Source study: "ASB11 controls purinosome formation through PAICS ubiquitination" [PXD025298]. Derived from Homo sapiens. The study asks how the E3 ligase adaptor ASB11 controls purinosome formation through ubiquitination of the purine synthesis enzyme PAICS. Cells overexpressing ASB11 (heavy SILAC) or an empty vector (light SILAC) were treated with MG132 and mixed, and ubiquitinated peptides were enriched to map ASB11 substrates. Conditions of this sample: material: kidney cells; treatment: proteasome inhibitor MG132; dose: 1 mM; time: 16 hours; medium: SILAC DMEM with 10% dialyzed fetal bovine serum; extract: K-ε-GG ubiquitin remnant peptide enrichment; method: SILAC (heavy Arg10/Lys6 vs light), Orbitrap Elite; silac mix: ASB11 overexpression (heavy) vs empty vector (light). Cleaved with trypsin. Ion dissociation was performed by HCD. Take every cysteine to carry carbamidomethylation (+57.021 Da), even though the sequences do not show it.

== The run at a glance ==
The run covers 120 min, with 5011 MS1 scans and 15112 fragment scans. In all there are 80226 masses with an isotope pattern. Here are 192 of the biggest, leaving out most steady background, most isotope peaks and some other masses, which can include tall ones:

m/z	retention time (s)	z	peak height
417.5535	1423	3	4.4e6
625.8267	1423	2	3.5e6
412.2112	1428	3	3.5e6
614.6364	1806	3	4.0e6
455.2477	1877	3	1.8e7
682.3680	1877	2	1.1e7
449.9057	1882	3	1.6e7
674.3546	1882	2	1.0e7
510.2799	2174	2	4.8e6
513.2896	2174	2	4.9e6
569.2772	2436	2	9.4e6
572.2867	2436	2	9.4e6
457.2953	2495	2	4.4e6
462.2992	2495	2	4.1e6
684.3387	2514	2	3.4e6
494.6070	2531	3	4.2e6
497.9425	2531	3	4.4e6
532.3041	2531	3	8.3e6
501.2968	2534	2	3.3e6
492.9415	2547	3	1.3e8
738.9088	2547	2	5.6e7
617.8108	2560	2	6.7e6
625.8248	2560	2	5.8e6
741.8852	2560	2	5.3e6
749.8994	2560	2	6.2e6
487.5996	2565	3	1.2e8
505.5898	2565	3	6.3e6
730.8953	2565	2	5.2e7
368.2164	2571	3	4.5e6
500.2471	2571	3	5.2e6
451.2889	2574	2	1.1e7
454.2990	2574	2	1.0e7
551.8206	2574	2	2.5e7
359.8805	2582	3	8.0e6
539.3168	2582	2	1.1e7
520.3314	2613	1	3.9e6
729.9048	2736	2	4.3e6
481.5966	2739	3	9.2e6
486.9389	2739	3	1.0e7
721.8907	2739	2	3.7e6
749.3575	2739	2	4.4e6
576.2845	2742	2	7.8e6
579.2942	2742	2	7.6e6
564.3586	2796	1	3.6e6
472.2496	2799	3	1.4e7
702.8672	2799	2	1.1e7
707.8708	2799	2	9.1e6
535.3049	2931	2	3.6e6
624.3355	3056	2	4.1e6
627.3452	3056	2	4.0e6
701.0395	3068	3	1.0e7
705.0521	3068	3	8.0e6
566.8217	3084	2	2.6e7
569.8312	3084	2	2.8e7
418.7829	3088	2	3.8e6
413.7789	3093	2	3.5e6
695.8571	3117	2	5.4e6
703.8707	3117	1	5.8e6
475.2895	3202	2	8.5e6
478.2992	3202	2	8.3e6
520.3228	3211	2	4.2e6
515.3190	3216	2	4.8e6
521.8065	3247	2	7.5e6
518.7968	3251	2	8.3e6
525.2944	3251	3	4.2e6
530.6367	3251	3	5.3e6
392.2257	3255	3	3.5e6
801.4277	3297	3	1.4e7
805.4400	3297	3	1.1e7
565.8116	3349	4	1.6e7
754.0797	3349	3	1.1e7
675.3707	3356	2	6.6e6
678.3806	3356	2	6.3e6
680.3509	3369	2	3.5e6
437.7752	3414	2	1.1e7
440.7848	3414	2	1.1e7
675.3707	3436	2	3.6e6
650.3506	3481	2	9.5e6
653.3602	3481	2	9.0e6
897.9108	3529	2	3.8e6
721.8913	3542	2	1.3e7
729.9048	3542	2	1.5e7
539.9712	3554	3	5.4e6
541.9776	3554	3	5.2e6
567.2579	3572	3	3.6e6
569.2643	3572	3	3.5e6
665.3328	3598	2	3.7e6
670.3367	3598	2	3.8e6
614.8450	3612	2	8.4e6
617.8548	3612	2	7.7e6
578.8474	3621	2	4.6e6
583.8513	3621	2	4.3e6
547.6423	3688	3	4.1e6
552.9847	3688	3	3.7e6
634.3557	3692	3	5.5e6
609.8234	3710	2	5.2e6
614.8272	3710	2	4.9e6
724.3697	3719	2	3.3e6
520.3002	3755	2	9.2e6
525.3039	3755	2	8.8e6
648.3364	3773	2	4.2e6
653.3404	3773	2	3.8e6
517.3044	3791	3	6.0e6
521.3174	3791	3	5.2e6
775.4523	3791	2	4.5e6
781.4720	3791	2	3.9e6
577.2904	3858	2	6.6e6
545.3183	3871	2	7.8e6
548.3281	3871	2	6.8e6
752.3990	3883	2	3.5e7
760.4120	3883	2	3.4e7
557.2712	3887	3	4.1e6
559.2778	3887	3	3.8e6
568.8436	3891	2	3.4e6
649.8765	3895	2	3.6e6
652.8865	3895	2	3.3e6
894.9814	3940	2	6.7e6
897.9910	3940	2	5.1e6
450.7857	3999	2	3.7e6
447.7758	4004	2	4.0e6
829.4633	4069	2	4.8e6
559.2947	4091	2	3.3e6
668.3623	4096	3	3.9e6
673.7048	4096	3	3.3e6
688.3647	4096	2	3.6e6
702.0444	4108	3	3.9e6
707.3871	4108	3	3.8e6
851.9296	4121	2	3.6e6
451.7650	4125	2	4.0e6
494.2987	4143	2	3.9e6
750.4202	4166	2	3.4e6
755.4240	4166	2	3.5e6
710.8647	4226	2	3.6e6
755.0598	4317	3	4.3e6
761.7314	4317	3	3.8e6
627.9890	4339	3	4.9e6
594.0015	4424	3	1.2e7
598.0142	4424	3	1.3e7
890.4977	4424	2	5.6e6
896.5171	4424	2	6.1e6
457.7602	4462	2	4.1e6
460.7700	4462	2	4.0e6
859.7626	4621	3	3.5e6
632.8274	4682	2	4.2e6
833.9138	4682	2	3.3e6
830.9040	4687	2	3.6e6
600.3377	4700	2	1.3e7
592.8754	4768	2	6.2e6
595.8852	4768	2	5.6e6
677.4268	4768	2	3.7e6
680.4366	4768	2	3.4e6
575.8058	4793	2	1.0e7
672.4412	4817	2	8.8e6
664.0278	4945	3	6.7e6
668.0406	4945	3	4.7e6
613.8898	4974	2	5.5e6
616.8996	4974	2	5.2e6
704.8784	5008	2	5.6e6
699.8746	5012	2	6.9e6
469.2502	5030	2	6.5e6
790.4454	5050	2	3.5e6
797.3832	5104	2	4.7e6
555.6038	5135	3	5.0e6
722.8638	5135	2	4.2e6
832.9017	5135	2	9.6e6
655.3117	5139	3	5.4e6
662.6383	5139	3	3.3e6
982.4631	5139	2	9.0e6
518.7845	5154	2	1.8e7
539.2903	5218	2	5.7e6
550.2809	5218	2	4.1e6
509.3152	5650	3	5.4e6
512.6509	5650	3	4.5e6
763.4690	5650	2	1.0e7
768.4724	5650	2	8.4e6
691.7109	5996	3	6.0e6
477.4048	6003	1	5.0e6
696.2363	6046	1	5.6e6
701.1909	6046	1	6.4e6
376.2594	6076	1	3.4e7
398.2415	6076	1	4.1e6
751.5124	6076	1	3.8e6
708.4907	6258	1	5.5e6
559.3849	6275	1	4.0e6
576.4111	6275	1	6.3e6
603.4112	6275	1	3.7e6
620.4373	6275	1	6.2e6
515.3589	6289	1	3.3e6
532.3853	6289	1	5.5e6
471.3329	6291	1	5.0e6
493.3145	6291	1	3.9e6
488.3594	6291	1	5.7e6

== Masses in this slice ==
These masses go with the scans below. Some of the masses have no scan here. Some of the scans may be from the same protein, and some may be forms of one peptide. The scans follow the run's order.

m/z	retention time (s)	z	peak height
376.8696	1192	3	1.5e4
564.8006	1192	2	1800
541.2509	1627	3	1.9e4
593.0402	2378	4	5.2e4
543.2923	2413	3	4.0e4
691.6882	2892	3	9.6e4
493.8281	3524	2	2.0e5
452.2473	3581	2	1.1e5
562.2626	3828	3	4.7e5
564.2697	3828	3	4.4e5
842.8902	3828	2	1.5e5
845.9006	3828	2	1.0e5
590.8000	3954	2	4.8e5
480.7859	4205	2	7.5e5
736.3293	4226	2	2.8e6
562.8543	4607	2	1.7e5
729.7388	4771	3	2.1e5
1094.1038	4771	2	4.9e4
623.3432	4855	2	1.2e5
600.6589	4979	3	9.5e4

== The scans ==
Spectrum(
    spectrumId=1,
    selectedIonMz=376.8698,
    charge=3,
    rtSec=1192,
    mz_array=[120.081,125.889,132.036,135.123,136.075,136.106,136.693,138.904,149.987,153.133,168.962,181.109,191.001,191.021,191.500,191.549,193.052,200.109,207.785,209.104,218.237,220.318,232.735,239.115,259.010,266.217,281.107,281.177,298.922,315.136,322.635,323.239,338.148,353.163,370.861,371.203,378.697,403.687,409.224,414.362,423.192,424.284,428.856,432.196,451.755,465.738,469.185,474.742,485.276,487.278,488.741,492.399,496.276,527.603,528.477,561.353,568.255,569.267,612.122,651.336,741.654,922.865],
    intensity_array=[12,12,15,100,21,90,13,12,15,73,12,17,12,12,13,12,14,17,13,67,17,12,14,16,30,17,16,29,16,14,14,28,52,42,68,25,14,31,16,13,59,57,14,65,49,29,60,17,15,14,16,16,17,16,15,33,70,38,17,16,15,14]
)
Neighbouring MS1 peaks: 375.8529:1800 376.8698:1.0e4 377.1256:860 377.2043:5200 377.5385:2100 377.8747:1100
What each peak is: 153.133 (y1); 266.217 (y2); 323.239 (y3); 424.284 (y4); 561.353 (y5); 281.177 (y5^2+); 496.276 (y9^2+); 209.104 (b2); 338.148 (b3); 469.185 (b4); 568.255 (b5); 353.163 (b6^2+); 403.687 (b7^2+); 432.196 (b8^2+); 488.741 (b9^2+); 135.123 (y1-H2O); 136.106 (y1-NH3); 451.755 (y8-H2O^2+); 487.278 (y9-H2O^2+); 423.192 (b8-H2O^2+); 181.109 (a2); 370.861 (precursor-H2O^3+); 371.203 (precursor-NH3^3+); 239.115 (int. HT); 409.224 (int. HTGL); 569.267 (b5 isotope)
Rank 1: HAEMVHTGLK[Label:13C(6)] (confidence 99%)
From: Adenylyl cyclase-associated protein 1 (CAP1, Q01518)

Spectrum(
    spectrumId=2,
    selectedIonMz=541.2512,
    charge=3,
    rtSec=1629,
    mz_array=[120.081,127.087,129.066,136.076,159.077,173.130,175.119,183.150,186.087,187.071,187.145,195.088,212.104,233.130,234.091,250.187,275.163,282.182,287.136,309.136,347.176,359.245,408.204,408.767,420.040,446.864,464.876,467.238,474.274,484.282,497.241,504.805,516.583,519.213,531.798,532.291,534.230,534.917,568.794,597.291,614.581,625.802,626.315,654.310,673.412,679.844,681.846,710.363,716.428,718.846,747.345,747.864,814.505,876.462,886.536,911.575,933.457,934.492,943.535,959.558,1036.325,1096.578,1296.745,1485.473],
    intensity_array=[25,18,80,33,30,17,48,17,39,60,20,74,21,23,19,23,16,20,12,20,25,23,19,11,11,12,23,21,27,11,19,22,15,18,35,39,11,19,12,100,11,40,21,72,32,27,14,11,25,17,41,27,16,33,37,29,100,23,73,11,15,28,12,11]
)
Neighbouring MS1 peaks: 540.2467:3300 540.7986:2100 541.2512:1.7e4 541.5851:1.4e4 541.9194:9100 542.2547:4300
What each peak is: 175.119 (y1); 359.245 (y3); 474.274 (y4); 716.428 (y5); 876.462 (y6); 933.457 (y7); 467.238 (y7^2+); 597.291 (y9^2+); 625.802 (y10^2+); 654.310 (y11^2+); 718.846 (y12^2+); 747.345 (y13^2+); 129.066 (b2); 186.087 (b3); 212.104 (int. GGP); 136.076 (imm Y)
Rank 1: GAGEGGPYGCK[GG]DALR (confidence 99%)
From: Protein FAM83D (FAM83D, Q9H4H8)

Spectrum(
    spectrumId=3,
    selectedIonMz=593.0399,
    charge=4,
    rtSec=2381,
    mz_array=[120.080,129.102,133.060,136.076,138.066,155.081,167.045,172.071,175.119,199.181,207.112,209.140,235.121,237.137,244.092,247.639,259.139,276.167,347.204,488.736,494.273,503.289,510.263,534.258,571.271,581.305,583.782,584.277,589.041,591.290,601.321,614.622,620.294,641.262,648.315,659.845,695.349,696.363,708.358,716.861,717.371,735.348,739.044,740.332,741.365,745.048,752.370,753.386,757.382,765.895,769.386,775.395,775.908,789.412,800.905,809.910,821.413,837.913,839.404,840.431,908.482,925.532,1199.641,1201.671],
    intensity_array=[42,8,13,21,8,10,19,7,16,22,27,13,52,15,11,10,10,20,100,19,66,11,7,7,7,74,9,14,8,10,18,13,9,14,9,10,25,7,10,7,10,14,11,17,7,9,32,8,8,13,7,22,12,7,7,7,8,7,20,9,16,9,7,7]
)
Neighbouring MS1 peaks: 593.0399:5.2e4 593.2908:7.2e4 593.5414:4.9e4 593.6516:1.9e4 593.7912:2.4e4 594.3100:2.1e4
What each peak is: 175.119 (y1); 276.167 (y2); 347.204 (y3); 494.273 (y4); 247.639 (y4^2+); 581.305 (y5); 695.349 (y6); 752.370 (y7); 235.121 (b2); 641.262 (b6); 740.332 (b7); 839.404 (b8); 488.736 (b9^2+); 259.139 (y2-NH3); 735.348 (y7-NH3); 155.081 (int. PG); 172.071 (int. NG); 209.140 (int. VH-CO); 237.137 (int. VH); 120.080 (imm F); 696.363 (y6 isotope); 753.386 (y7 isotope)
Rank 1: HPGSFDVVHVK[GG]DANGNSFATR (confidence 99%)
From: Small ribosomal subunit protein eS4, X isoform (RPS4X, P62701) (or a close relative)

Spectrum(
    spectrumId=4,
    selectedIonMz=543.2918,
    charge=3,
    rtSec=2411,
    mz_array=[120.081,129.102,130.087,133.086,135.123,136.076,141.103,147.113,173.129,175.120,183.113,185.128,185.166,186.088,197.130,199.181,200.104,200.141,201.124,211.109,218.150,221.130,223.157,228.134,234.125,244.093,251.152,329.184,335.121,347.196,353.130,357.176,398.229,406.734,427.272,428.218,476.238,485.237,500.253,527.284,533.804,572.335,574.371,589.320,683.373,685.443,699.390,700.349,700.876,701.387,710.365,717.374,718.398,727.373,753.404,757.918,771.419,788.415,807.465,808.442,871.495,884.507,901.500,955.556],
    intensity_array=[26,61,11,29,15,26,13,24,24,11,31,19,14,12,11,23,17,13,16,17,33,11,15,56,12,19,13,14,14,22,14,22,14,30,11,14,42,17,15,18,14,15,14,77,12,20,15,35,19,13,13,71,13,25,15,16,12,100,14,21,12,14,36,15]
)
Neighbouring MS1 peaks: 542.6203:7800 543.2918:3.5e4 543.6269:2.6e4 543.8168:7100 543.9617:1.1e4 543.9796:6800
What each peak is: 147.113 (y1); 218.150 (y2); 347.196 (y3); 476.238 (y4); 589.320 (y5); 717.374 (y6); 788.415 (y7); 901.500 (y8); 700.876 (y11^2+); 228.134 (b2); 357.176 (b3); 485.237 (b4); 727.373 (b5); 129.102 (y1-H2O); 130.087 (y1-NH3); 201.124 (y2-NH3); 700.349 (y6-NH3); 211.109 (b2-NH3); 200.141 (a2); 329.184 (a3); 185.128 (int. LA); 200.104 (int. AQ); 244.093 (int. NE); 427.272 (int. K[GG]LA); 500.253 (int. EQK[GG]); 701.387 (y11^2+ isotope)
Rank 1: LNEQK[GG]LAQLEEAK (confidence 99%)
From: ATP synthase peripheral stalk subunit b, mitochondrial (ATP5PB, P24539)

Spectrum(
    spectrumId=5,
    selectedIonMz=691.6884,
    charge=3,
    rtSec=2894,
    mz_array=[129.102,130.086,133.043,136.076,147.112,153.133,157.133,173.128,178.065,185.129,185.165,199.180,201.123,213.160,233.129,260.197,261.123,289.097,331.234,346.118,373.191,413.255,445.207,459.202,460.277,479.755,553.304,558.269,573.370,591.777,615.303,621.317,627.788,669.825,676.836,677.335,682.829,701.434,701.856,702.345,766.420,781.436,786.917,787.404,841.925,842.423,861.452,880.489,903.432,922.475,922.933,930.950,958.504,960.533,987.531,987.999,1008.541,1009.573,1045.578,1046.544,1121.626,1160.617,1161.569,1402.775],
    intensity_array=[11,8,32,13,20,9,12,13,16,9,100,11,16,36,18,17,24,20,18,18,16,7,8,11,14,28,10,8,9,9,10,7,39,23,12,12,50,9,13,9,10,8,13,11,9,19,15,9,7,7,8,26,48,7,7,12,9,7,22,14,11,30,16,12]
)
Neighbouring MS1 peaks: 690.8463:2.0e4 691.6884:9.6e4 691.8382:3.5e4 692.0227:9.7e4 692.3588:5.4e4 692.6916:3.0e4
What each peak is: 147.112 (y1); 260.197 (y2); 331.234 (y3); 460.277 (y4); 861.452 (y7); 958.504 (y8); 479.755 (y8^2+); 701.856 (y11^2+); 786.917 (y13^2+); 930.950 (y15^2+); 213.160 (b2); 373.191 (b3); 558.269 (b5); 129.102 (y1-H2O); 130.086 (y1-NH3); 841.925 (y14-H2O^2+); 842.423 (y14-NH3^2+); 185.165 (a2); 157.133 (int. AL-CO); 185.129 (int. AL); 289.097 (int. CQ); 346.118 (int. CQG); 413.255 (int. GLK[GG]); 445.207 (int. K[GG]DS); 459.202 (int. LCQG); 133.043 (imm C(cam))
Rank 1: VLCQGLK[GG]DSPCQLEALK (confidence 99%)
From: Ribonuclease inhibitor (RNH1, P13489)

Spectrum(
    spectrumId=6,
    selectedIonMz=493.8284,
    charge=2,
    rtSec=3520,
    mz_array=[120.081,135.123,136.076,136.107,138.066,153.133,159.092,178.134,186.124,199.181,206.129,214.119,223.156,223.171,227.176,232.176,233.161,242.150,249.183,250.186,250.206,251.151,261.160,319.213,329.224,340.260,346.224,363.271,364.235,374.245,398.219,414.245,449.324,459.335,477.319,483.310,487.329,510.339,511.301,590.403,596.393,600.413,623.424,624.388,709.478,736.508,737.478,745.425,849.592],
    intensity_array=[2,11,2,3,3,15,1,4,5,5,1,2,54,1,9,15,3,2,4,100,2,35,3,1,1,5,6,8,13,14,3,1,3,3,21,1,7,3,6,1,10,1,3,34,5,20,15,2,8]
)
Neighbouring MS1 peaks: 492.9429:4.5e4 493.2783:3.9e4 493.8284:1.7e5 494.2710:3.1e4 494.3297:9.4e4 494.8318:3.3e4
What each peak is: 153.133 (y1); 250.186 (y2); 510.339 (y4); 623.424 (y5); 736.508 (y6); 849.592 (y7); 251.151 (b2); 364.235 (b3); 477.319 (b4); 590.403 (b5); 737.478 (b6); 135.123 (y1-H2O); 136.107 (y1-NH3); 232.176 (y2-H2O); 233.161 (y2-NH3); 346.224 (b3-H2O); 223.156 (a2); 449.324 (a4); 709.478 (a6); 199.181 (int. LI-CO); 227.176 (int. LI); 261.160 (int. LF); 340.260 (int. LII); 374.245 (int. ILF); 487.329 (int. IILF); 120.081 (imm F)
Rank 1: HLIILFPK[Label:13C(6)] (confidence 60%); else HLIILPFK[Label:13C(6)] (confidence 15%)
The peaks leave doubt about the order of one residue pair.

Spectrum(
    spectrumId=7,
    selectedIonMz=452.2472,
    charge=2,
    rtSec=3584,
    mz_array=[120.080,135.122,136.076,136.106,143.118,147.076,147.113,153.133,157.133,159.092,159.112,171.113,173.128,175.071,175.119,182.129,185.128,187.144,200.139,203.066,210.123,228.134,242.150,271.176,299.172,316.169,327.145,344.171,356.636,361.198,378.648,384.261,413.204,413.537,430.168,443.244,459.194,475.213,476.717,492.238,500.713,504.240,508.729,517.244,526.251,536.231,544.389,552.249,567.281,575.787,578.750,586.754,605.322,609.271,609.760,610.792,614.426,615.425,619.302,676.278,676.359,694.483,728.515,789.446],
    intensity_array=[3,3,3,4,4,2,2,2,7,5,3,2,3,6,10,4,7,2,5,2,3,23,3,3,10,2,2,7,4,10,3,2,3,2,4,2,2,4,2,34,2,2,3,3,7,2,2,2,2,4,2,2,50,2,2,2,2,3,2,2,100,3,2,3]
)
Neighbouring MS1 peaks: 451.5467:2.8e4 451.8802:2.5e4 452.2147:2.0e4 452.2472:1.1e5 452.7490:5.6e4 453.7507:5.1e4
What each peak is: 175.119 (y1); 361.198 (y2); 492.238 (y3); 605.322 (y4); 676.359 (y5); 789.446 (y6); 228.134 (b3); 299.172 (b4); 344.171 (y2-NH3); 475.213 (y3-NH3); 210.123 (b3-H2O); 200.139 (a3); 271.176 (a4); 443.244 (precursor-H2O^2+); 143.118 (int. GI-CO); 157.133 (int. IA-CO); 171.113 (int. GI); 185.128 (int. IA); 242.150 (int. GIA); 316.169 (int. ALM); 159.092 (imm W)
Rank 1: GGIALMWR (confidence 99%)
From: 6-phosphogluconate dehydrogenase, decarboxylating (PGD, P52209)

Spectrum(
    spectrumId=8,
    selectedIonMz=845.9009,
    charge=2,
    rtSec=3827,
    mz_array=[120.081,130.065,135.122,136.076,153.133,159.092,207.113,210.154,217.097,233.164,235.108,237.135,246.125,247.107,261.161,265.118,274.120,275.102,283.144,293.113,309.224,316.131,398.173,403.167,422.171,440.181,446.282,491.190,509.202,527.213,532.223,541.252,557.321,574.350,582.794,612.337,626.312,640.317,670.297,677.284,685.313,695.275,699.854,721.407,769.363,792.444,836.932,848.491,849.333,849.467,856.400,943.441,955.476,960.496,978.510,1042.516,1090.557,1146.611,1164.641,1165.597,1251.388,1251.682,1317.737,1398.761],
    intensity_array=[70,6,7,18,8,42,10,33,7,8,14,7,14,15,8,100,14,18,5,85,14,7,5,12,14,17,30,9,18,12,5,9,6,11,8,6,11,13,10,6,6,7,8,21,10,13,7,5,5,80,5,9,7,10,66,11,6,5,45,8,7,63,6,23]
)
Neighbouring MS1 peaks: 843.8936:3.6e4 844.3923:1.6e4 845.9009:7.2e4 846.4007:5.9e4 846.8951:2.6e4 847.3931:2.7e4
What each peak is: 153.133 (y1); 210.154 (y2); 309.224 (y3); 446.282 (y4); 721.407 (y6); 792.444 (y7); 849.467 (y8); 978.510 (y9); 582.794 (y10^2+); 626.312 (y11^2+); 699.854 (y12^2+); 293.113 (b2); 440.181 (b3); 527.213 (b4); 135.122 (y1-H2O); 960.496 (y9-H2O); 275.102 (b2-H2O); 422.171 (b3-H2O); 509.202 (b4-H2O); 695.275 (b5-H2O); 265.118 (a2); 207.113 (int. FS-CO); 217.097 (int. FS-H2O); 235.108 (int. FS); 237.135 (int. HV); 246.125 (int. SW-CO); 274.120 (int. SW); 316.131 (int. WE); 398.173 (int. YFS); 403.167 (int. SWE); 120.081 (imm F); 136.076 (imm Y); 159.092 (imm W)
Rank 1: EYFSWEGAFQHVGK[Label:13C(6)] (confidence 99%)
From: Elongation factor 1-gamma (EEF1G, P26641)

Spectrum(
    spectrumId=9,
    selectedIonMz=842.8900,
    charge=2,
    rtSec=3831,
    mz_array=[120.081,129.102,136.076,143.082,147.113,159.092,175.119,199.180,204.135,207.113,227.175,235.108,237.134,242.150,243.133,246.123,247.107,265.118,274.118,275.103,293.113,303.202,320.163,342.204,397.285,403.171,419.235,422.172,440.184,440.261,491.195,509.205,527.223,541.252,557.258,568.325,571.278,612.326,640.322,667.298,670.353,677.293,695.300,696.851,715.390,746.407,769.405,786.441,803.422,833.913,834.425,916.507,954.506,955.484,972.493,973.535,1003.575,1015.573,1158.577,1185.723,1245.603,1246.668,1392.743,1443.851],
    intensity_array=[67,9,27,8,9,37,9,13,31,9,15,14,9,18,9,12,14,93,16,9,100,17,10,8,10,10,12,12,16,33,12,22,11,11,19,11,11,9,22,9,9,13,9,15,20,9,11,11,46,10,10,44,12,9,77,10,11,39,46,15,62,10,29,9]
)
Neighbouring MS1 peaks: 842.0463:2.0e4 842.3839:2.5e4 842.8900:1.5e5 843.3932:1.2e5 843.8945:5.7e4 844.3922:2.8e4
Relative to scan 8, this peptide measures about 6.02 Da lighter. Recurring here: that scan's b2, b3 and b4. Moved by the same mass: that scan's y1 to 147.113, y2 to 204.135, y3 to 303.202, y4 to 440.261, y6 to 715.390.
What each peak is: 147.113 (y1); 204.135 (y2); 303.202 (y3); 440.261 (y4); 568.325 (y5); 715.390 (y6); 786.441 (y7); 972.493 (y9); 1158.577 (y10); 1245.603 (y11); 696.851 (y12^2+); 293.113 (b2); 440.184 (b3); 527.223 (b4); 129.102 (y1-H2O); 769.405 (y7-NH3); 955.484 (y9-NH3); 571.278 (y10-NH3^2+); 275.103 (b2-H2O); 422.172 (b3-H2O); 509.205 (b4-H2O); 695.300 (b5-H2O); 265.118 (a2); 207.113 (int. FS-CO); 235.108 (int. FS); 237.134 (int. HV); 246.123 (int. SW-CO); 274.118 (int. SW); 120.081 (imm F); 136.076 (imm Y); 159.092 (imm W)
Rank 1: EYFSWEGAFQHVGK (confidence 99%)
From: Elongation factor 1-gamma (EEF1G, P26641)

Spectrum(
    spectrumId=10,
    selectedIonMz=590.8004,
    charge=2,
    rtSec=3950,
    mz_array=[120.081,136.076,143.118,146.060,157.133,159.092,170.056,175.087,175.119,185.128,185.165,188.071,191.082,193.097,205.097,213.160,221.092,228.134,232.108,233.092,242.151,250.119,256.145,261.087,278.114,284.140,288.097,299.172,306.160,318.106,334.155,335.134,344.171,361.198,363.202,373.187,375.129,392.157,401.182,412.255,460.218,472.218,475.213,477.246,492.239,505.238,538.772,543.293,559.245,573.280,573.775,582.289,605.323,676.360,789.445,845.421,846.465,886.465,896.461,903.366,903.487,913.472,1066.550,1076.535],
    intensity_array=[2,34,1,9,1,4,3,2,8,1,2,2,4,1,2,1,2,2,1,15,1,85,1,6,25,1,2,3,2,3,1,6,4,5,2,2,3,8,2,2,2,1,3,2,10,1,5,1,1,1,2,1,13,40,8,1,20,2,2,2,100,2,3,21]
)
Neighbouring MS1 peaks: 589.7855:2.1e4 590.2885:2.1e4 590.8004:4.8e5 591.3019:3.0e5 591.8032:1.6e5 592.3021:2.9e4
Against scan 7, the neutral mass is about 277.11 Da heavier. Recurring here: scan 7's y1, y2, y3, y4, y5 and y6. Shifted by that mass: scan 7's b3 to 505.238 (b5 here).
What each peak is: 175.119 (y1); 361.198 (y2); 492.239 (y3); 605.323 (y4); 676.360 (y5); 789.445 (y6); 846.465 (y7); 903.487 (y8); 1066.550 (y9); 278.114 (b2); 335.134 (b3); 392.157 (b4); 505.238 (b5); 344.171 (y2-NH3); 475.213 (y3-NH3); 886.465 (y8-NH3); 261.087 (b2-NH3); 318.106 (b3-NH3); 375.129 (b4-NH3); 559.245 (b6-NH3); 250.119 (a2); 477.246 (a5); 582.289 (precursor-NH3^2+); 157.133 (int. IA-CO); 185.128 (int. IA); 193.097 (int. YG-CO); 221.092 (int. YG); 228.134 (int. GGI); 242.151 (int. GIA); 299.172 (int. GGIA); 136.076 (imm Y); 159.092 (imm W)
Rank 1: NYGGIALMWR (confidence 99%)
From: 6-phosphogluconate dehydrogenase, decarboxylating (PGD, P52209)

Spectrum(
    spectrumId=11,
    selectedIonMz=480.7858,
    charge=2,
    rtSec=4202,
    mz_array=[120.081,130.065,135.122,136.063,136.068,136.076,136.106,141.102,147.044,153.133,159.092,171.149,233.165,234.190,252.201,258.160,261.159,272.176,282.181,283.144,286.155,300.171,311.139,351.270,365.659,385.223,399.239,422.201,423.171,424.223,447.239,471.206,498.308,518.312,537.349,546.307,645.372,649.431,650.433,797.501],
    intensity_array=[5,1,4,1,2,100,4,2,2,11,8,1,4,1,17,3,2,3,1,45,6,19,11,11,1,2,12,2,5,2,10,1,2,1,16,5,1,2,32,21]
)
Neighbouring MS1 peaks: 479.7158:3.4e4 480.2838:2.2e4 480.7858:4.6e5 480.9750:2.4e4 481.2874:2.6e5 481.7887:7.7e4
What each peak is: 153.133 (y1); 252.201 (y2); 351.270 (y3); 537.349 (y4); 650.433 (y5); 797.501 (y6); 311.139 (b2); 424.223 (b3); 135.122 (y1-H2O); 136.106 (y1-NH3); 234.190 (y2-H2O); 283.144 (a2); 233.165 (int. FL-CO); 258.160 (int. WV-CO); 261.159 (int. FL); 272.176 (int. LW-CO); 286.155 (int. WV); 300.171 (int. LW); 385.223 (int. WVV); 399.239 (int. LWV); 447.239 (int. FLW); 498.308 (int. LWVV); 546.307 (int. FLWV); 120.081 (imm F); 136.076 (imm Y); 159.092 (imm W)
Rank 1: YFLWVVK[Label:13C(6)] (confidence 99%)
From: Growth factor receptor-bound protein 2 (GRB2, P62993)

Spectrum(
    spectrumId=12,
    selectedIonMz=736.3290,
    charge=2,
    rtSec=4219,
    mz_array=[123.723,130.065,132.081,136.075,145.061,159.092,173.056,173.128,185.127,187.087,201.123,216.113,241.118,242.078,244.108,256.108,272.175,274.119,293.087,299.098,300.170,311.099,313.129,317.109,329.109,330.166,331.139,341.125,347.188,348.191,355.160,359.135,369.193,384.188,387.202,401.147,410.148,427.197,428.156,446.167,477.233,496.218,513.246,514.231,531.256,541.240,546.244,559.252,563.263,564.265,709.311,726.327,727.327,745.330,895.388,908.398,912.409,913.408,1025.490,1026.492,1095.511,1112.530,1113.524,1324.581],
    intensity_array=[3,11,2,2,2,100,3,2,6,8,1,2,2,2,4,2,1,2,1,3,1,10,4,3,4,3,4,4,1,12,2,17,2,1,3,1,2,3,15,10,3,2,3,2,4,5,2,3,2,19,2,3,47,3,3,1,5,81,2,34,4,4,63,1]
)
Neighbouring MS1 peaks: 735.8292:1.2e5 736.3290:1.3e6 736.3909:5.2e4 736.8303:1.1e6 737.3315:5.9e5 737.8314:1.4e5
What each peak is: 185.127 (y1); 348.191 (y2); 477.233 (y3); 564.265 (y4); 727.327 (y5); 913.408 (y6); 1026.492 (y7); 1113.524 (y8); 173.056 (b2); 359.135 (b3); 446.167 (b4); 559.252 (b5); 745.330 (b6); 908.398 (b7); 709.311 (y5-H2O); 355.160 (y5-H2O^2+); 1095.511 (y8-H2O); 341.125 (b3-H2O); 428.156 (b4-H2O); 541.240 (b5-H2O); 145.061 (a2); 331.139 (a3); 531.256 (a5); 173.128 (int. SL-CO); 201.123 (int. SL); 216.113 (int. GW-CO); 244.108 (int. GW); 256.108 (int. WS-H2O); 272.175 (int. LW-CO); 274.119 (int. WS); 300.170 (int. LW); 369.193 (int. WSL-H2O); 387.202 (int. WSL); 136.075 (imm Y); 159.092 (imm W)
Rank 1: DGWSLWYSEYR[Label:13C(6)15N(4)] (confidence 99%)
From: Elongation factor 1-gamma (EEF1G, P26641)

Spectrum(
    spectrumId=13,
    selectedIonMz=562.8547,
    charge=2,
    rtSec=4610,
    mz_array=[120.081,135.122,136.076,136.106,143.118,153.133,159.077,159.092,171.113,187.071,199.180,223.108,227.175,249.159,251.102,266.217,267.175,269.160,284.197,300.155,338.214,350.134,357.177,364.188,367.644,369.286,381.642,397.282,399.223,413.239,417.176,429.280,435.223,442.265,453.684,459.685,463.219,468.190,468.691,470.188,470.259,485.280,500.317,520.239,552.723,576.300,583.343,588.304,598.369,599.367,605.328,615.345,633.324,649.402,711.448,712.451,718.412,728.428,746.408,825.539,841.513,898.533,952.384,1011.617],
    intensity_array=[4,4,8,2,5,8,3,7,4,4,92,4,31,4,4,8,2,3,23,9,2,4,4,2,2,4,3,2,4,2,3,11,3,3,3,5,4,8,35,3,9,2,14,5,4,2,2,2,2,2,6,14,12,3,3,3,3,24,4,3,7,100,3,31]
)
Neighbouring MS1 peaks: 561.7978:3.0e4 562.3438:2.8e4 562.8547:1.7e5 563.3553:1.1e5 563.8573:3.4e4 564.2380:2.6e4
What each peak is: 153.133 (y1); 266.217 (y2); 429.280 (y3); 500.317 (y4); 615.345 (y5); 728.428 (y6); 841.513 (y7); 898.533 (y8); 1011.617 (y9); 227.175 (b2); 284.197 (b3); 397.282 (b4); 135.122 (y1-H2O); 136.106 (y1-NH3); 199.180 (a2); 369.286 (a4); 143.118 (int. LG-CO); 159.077 (int. DA-CO); 171.113 (int. LG); 187.071 (int. DA); 300.155 (int. LDA); 350.134 (int. DAY); 399.223 (int. GLLD); 413.239 (int. LLDA); 463.219 (int. LDAY); 136.076 (imm Y)
Rank 1: ILGLLDAYLK[Label:13C(6)] (confidence 99%)
From: Elongation factor 1-gamma (EEF1G, P26641)

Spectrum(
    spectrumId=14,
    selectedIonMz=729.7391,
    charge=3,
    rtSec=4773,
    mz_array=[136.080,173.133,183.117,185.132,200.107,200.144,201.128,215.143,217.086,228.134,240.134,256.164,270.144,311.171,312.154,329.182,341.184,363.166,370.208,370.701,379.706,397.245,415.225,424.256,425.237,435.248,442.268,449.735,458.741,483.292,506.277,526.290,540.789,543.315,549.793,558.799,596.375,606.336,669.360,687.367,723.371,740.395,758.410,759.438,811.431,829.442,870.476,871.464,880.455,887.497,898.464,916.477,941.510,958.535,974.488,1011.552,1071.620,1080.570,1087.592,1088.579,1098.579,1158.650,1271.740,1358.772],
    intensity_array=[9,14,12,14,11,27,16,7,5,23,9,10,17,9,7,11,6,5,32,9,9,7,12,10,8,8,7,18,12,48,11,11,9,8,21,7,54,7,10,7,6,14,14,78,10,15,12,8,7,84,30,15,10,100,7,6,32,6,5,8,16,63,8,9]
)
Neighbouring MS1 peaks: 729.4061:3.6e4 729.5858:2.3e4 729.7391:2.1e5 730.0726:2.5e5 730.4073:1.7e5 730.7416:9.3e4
What each peak is: 256.164 (y2); 370.208 (y3); 483.292 (y4); 596.375 (y5); 759.438 (y6); 887.497 (y7); 958.535 (y8); 1071.620 (y9); 1158.650 (y10); 1271.740 (y11); 1358.772 (y12); 228.134 (b2); 329.182 (b3); 442.268 (b4); 543.315 (b5); 687.367 (b7); 758.410 (b8); 829.442 (b9); 916.477 (b10); 870.476 (y7-NH3); 941.510 (y8-NH3); 311.171 (b3-H2O); 312.154 (b3-NH3); 424.256 (b4-H2O); 425.237 (b4-NH3); 526.290 (b5-NH3); 669.360 (b7-H2O); 740.395 (b8-H2O); 811.431 (b9-H2O); 898.464 (b10-H2O); 1011.552 (b11-H2O); 1098.579 (b12-H2O); 185.132 (int. LA); 200.107 (int. AQ); 201.128 (int. VT); 215.143 (int. TI); 363.166 (int. AQY)
Rank 1: QVTITGSAASISLAQYLINAR[Label:13C(6)15N(4)] (confidence 99%)
From: Poly(rC)-binding protein 1 (PCBP1, Q15365)

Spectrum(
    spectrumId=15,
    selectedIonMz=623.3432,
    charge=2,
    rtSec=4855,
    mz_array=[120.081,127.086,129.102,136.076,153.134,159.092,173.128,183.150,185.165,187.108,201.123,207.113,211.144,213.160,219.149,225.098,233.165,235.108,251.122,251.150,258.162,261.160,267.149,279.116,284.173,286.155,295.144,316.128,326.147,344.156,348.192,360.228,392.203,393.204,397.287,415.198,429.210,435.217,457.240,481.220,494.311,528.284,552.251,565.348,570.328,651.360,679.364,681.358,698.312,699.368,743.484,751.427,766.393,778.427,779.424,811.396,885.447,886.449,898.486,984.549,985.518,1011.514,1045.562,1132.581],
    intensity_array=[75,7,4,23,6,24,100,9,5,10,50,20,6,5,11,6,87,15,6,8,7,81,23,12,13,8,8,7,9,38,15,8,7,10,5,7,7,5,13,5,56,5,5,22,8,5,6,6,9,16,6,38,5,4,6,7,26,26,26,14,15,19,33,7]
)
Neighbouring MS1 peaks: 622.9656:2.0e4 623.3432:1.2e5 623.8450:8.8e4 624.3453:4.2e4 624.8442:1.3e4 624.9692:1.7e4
What each peak is: 153.134 (y1); 284.173 (y2); 494.311 (y4); 565.348 (y5); 751.427 (y6); 898.486 (y7); 1045.562 (y8); 201.123 (b2); 348.192 (b3); 267.149 (y2-NH3); 173.128 (a2); 183.150 (int. PI-CO); 211.144 (int. PI); 295.144 (int. FF); 481.220 (int. FFW); 120.081 (imm F); 159.092 (imm W)
Rank 1: TVFFWAPIMK[Label:13C(6)] (confidence 99%)
From: Mitochondrial pyruvate carrier 2 (MPC2, O95563)

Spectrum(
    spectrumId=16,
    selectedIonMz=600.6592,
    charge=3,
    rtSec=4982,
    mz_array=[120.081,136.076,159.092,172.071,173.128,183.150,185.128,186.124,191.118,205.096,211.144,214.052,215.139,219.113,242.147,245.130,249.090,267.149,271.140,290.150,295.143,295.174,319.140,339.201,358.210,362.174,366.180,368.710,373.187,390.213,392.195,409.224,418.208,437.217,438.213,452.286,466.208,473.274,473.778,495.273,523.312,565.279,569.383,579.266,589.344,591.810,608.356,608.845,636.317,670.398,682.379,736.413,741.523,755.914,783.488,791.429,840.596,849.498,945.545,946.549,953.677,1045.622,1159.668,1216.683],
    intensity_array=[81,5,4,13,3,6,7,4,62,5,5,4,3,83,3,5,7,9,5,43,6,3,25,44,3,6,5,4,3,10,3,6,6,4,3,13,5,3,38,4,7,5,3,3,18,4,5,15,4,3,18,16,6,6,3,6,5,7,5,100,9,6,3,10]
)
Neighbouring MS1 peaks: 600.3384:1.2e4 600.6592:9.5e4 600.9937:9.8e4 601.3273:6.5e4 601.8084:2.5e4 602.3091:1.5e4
What each peak is: 185.128 (y1); 242.147 (y2); 339.201 (y3); 452.286 (y4); 589.344 (y5); 295.174 (y5^2+); 736.413 (y6); 368.710 (y6^2+); 849.498 (y7); 946.549 (y8); 473.778 (y8^2+); 1045.622 (y9); 523.312 (y9^2+); 1159.668 (y10); 1216.683 (y11); 608.845 (y11^2+); 682.379 (y12^2+); 755.914 (y13^2+); 791.429 (y14^2+); 219.113 (b2); 290.150 (b3); 437.217 (b4); 191.118 (a2); 409.224 (a4); 172.071 (int. GN); 183.150 (int. PI-CO); 205.096 (int. FG); 211.144 (int. PI); 267.149 (int. FF-CO); 271.140 (int. GNV); 295.143 (int. FF); 319.140 (int. FGN); 358.210 (int. PIF); 366.180 (int. AFF); 418.208 (int. FGNV); 466.208 (int. FFGN); 495.273 (int. PIFH); 608.356 (int. PIFHI); 120.081 (imm F)
Rank 1: FAAFFGNVPIFHIPGR[Label:13C(6)15N(4)] (confidence 99%)
From: Pre-mRNA-splicing factor ATP-dependent RNA helicase PRP16 (DHX38, Q92620)

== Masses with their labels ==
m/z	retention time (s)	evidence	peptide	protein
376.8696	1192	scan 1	HAEMVHTGLK[Label:13C(6)]	CAP1
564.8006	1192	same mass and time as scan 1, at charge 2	HAEMVHTGLK[Label:13C(6)]	CAP1
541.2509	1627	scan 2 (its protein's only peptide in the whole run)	GAGEGGPYGCK[GG]DALR	FAM83D (rests on one peptide)
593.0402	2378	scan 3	HPGSFDVVHVK[GG]DANGNSFATR	RPS4X (or a close relative)
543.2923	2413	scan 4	LNEQK[GG]LAQLEEAK	ATP5PB
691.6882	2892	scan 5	VLCQGLK[GG]DSPCQLEALK	RNH1
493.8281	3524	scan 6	HLIILFPK[Label:13C(6)] (uncertain)	-
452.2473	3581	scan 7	GGIALMWR	PGD
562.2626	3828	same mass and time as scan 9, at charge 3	EYFSWEGAFQHVGK	EEF1G
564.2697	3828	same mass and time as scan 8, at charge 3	EYFSWEGAFQHVGK[Label:13C(6)]	EEF1G
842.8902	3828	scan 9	EYFSWEGAFQHVGK	EEF1G
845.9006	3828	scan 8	EYFSWEGAFQHVGK[Label:13C(6)]	EEF1G
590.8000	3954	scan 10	NYGGIALMWR	PGD
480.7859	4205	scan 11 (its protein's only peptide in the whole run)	YFLWVVK[Label:13C(6)]	GRB2 (rests on one peptide)
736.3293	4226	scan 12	DGWSLWYSEYR[Label:13C(6)15N(4)]	EEF1G
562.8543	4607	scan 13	ILGLLDAYLK[Label:13C(6)]	EEF1G
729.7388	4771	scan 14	QVTITGSAASISLAQYLINAR[Label:13C(6)15N(4)]	PCBP1
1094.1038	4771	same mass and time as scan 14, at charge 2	QVTITGSAASISLAQYLINAR[Label:13C(6)15N(4)]	PCBP1
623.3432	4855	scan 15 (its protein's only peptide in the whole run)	TVFFWAPIMK[Label:13C(6)]	MPC2 (rests on one peptide)
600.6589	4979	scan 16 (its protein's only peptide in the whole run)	FAAFFGNVPIFHIPGR[Label:13C(6)15N(4)]	DHX38 (rests on one peptide)

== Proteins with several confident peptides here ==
- Scans 7 and 10: 2 peptides of 6-phosphogluconate dehydrogenase, decarboxylating (PGD, P52209). These scans cover residues 354-363 of its 483 residues.
- Scans 8, 9, 12 and 13: 3 peptides of Elongation factor 1-gamma (EEF1G, P26641). These scans cover residues 138-147, 317-327 and 415-428 of its 437 residues.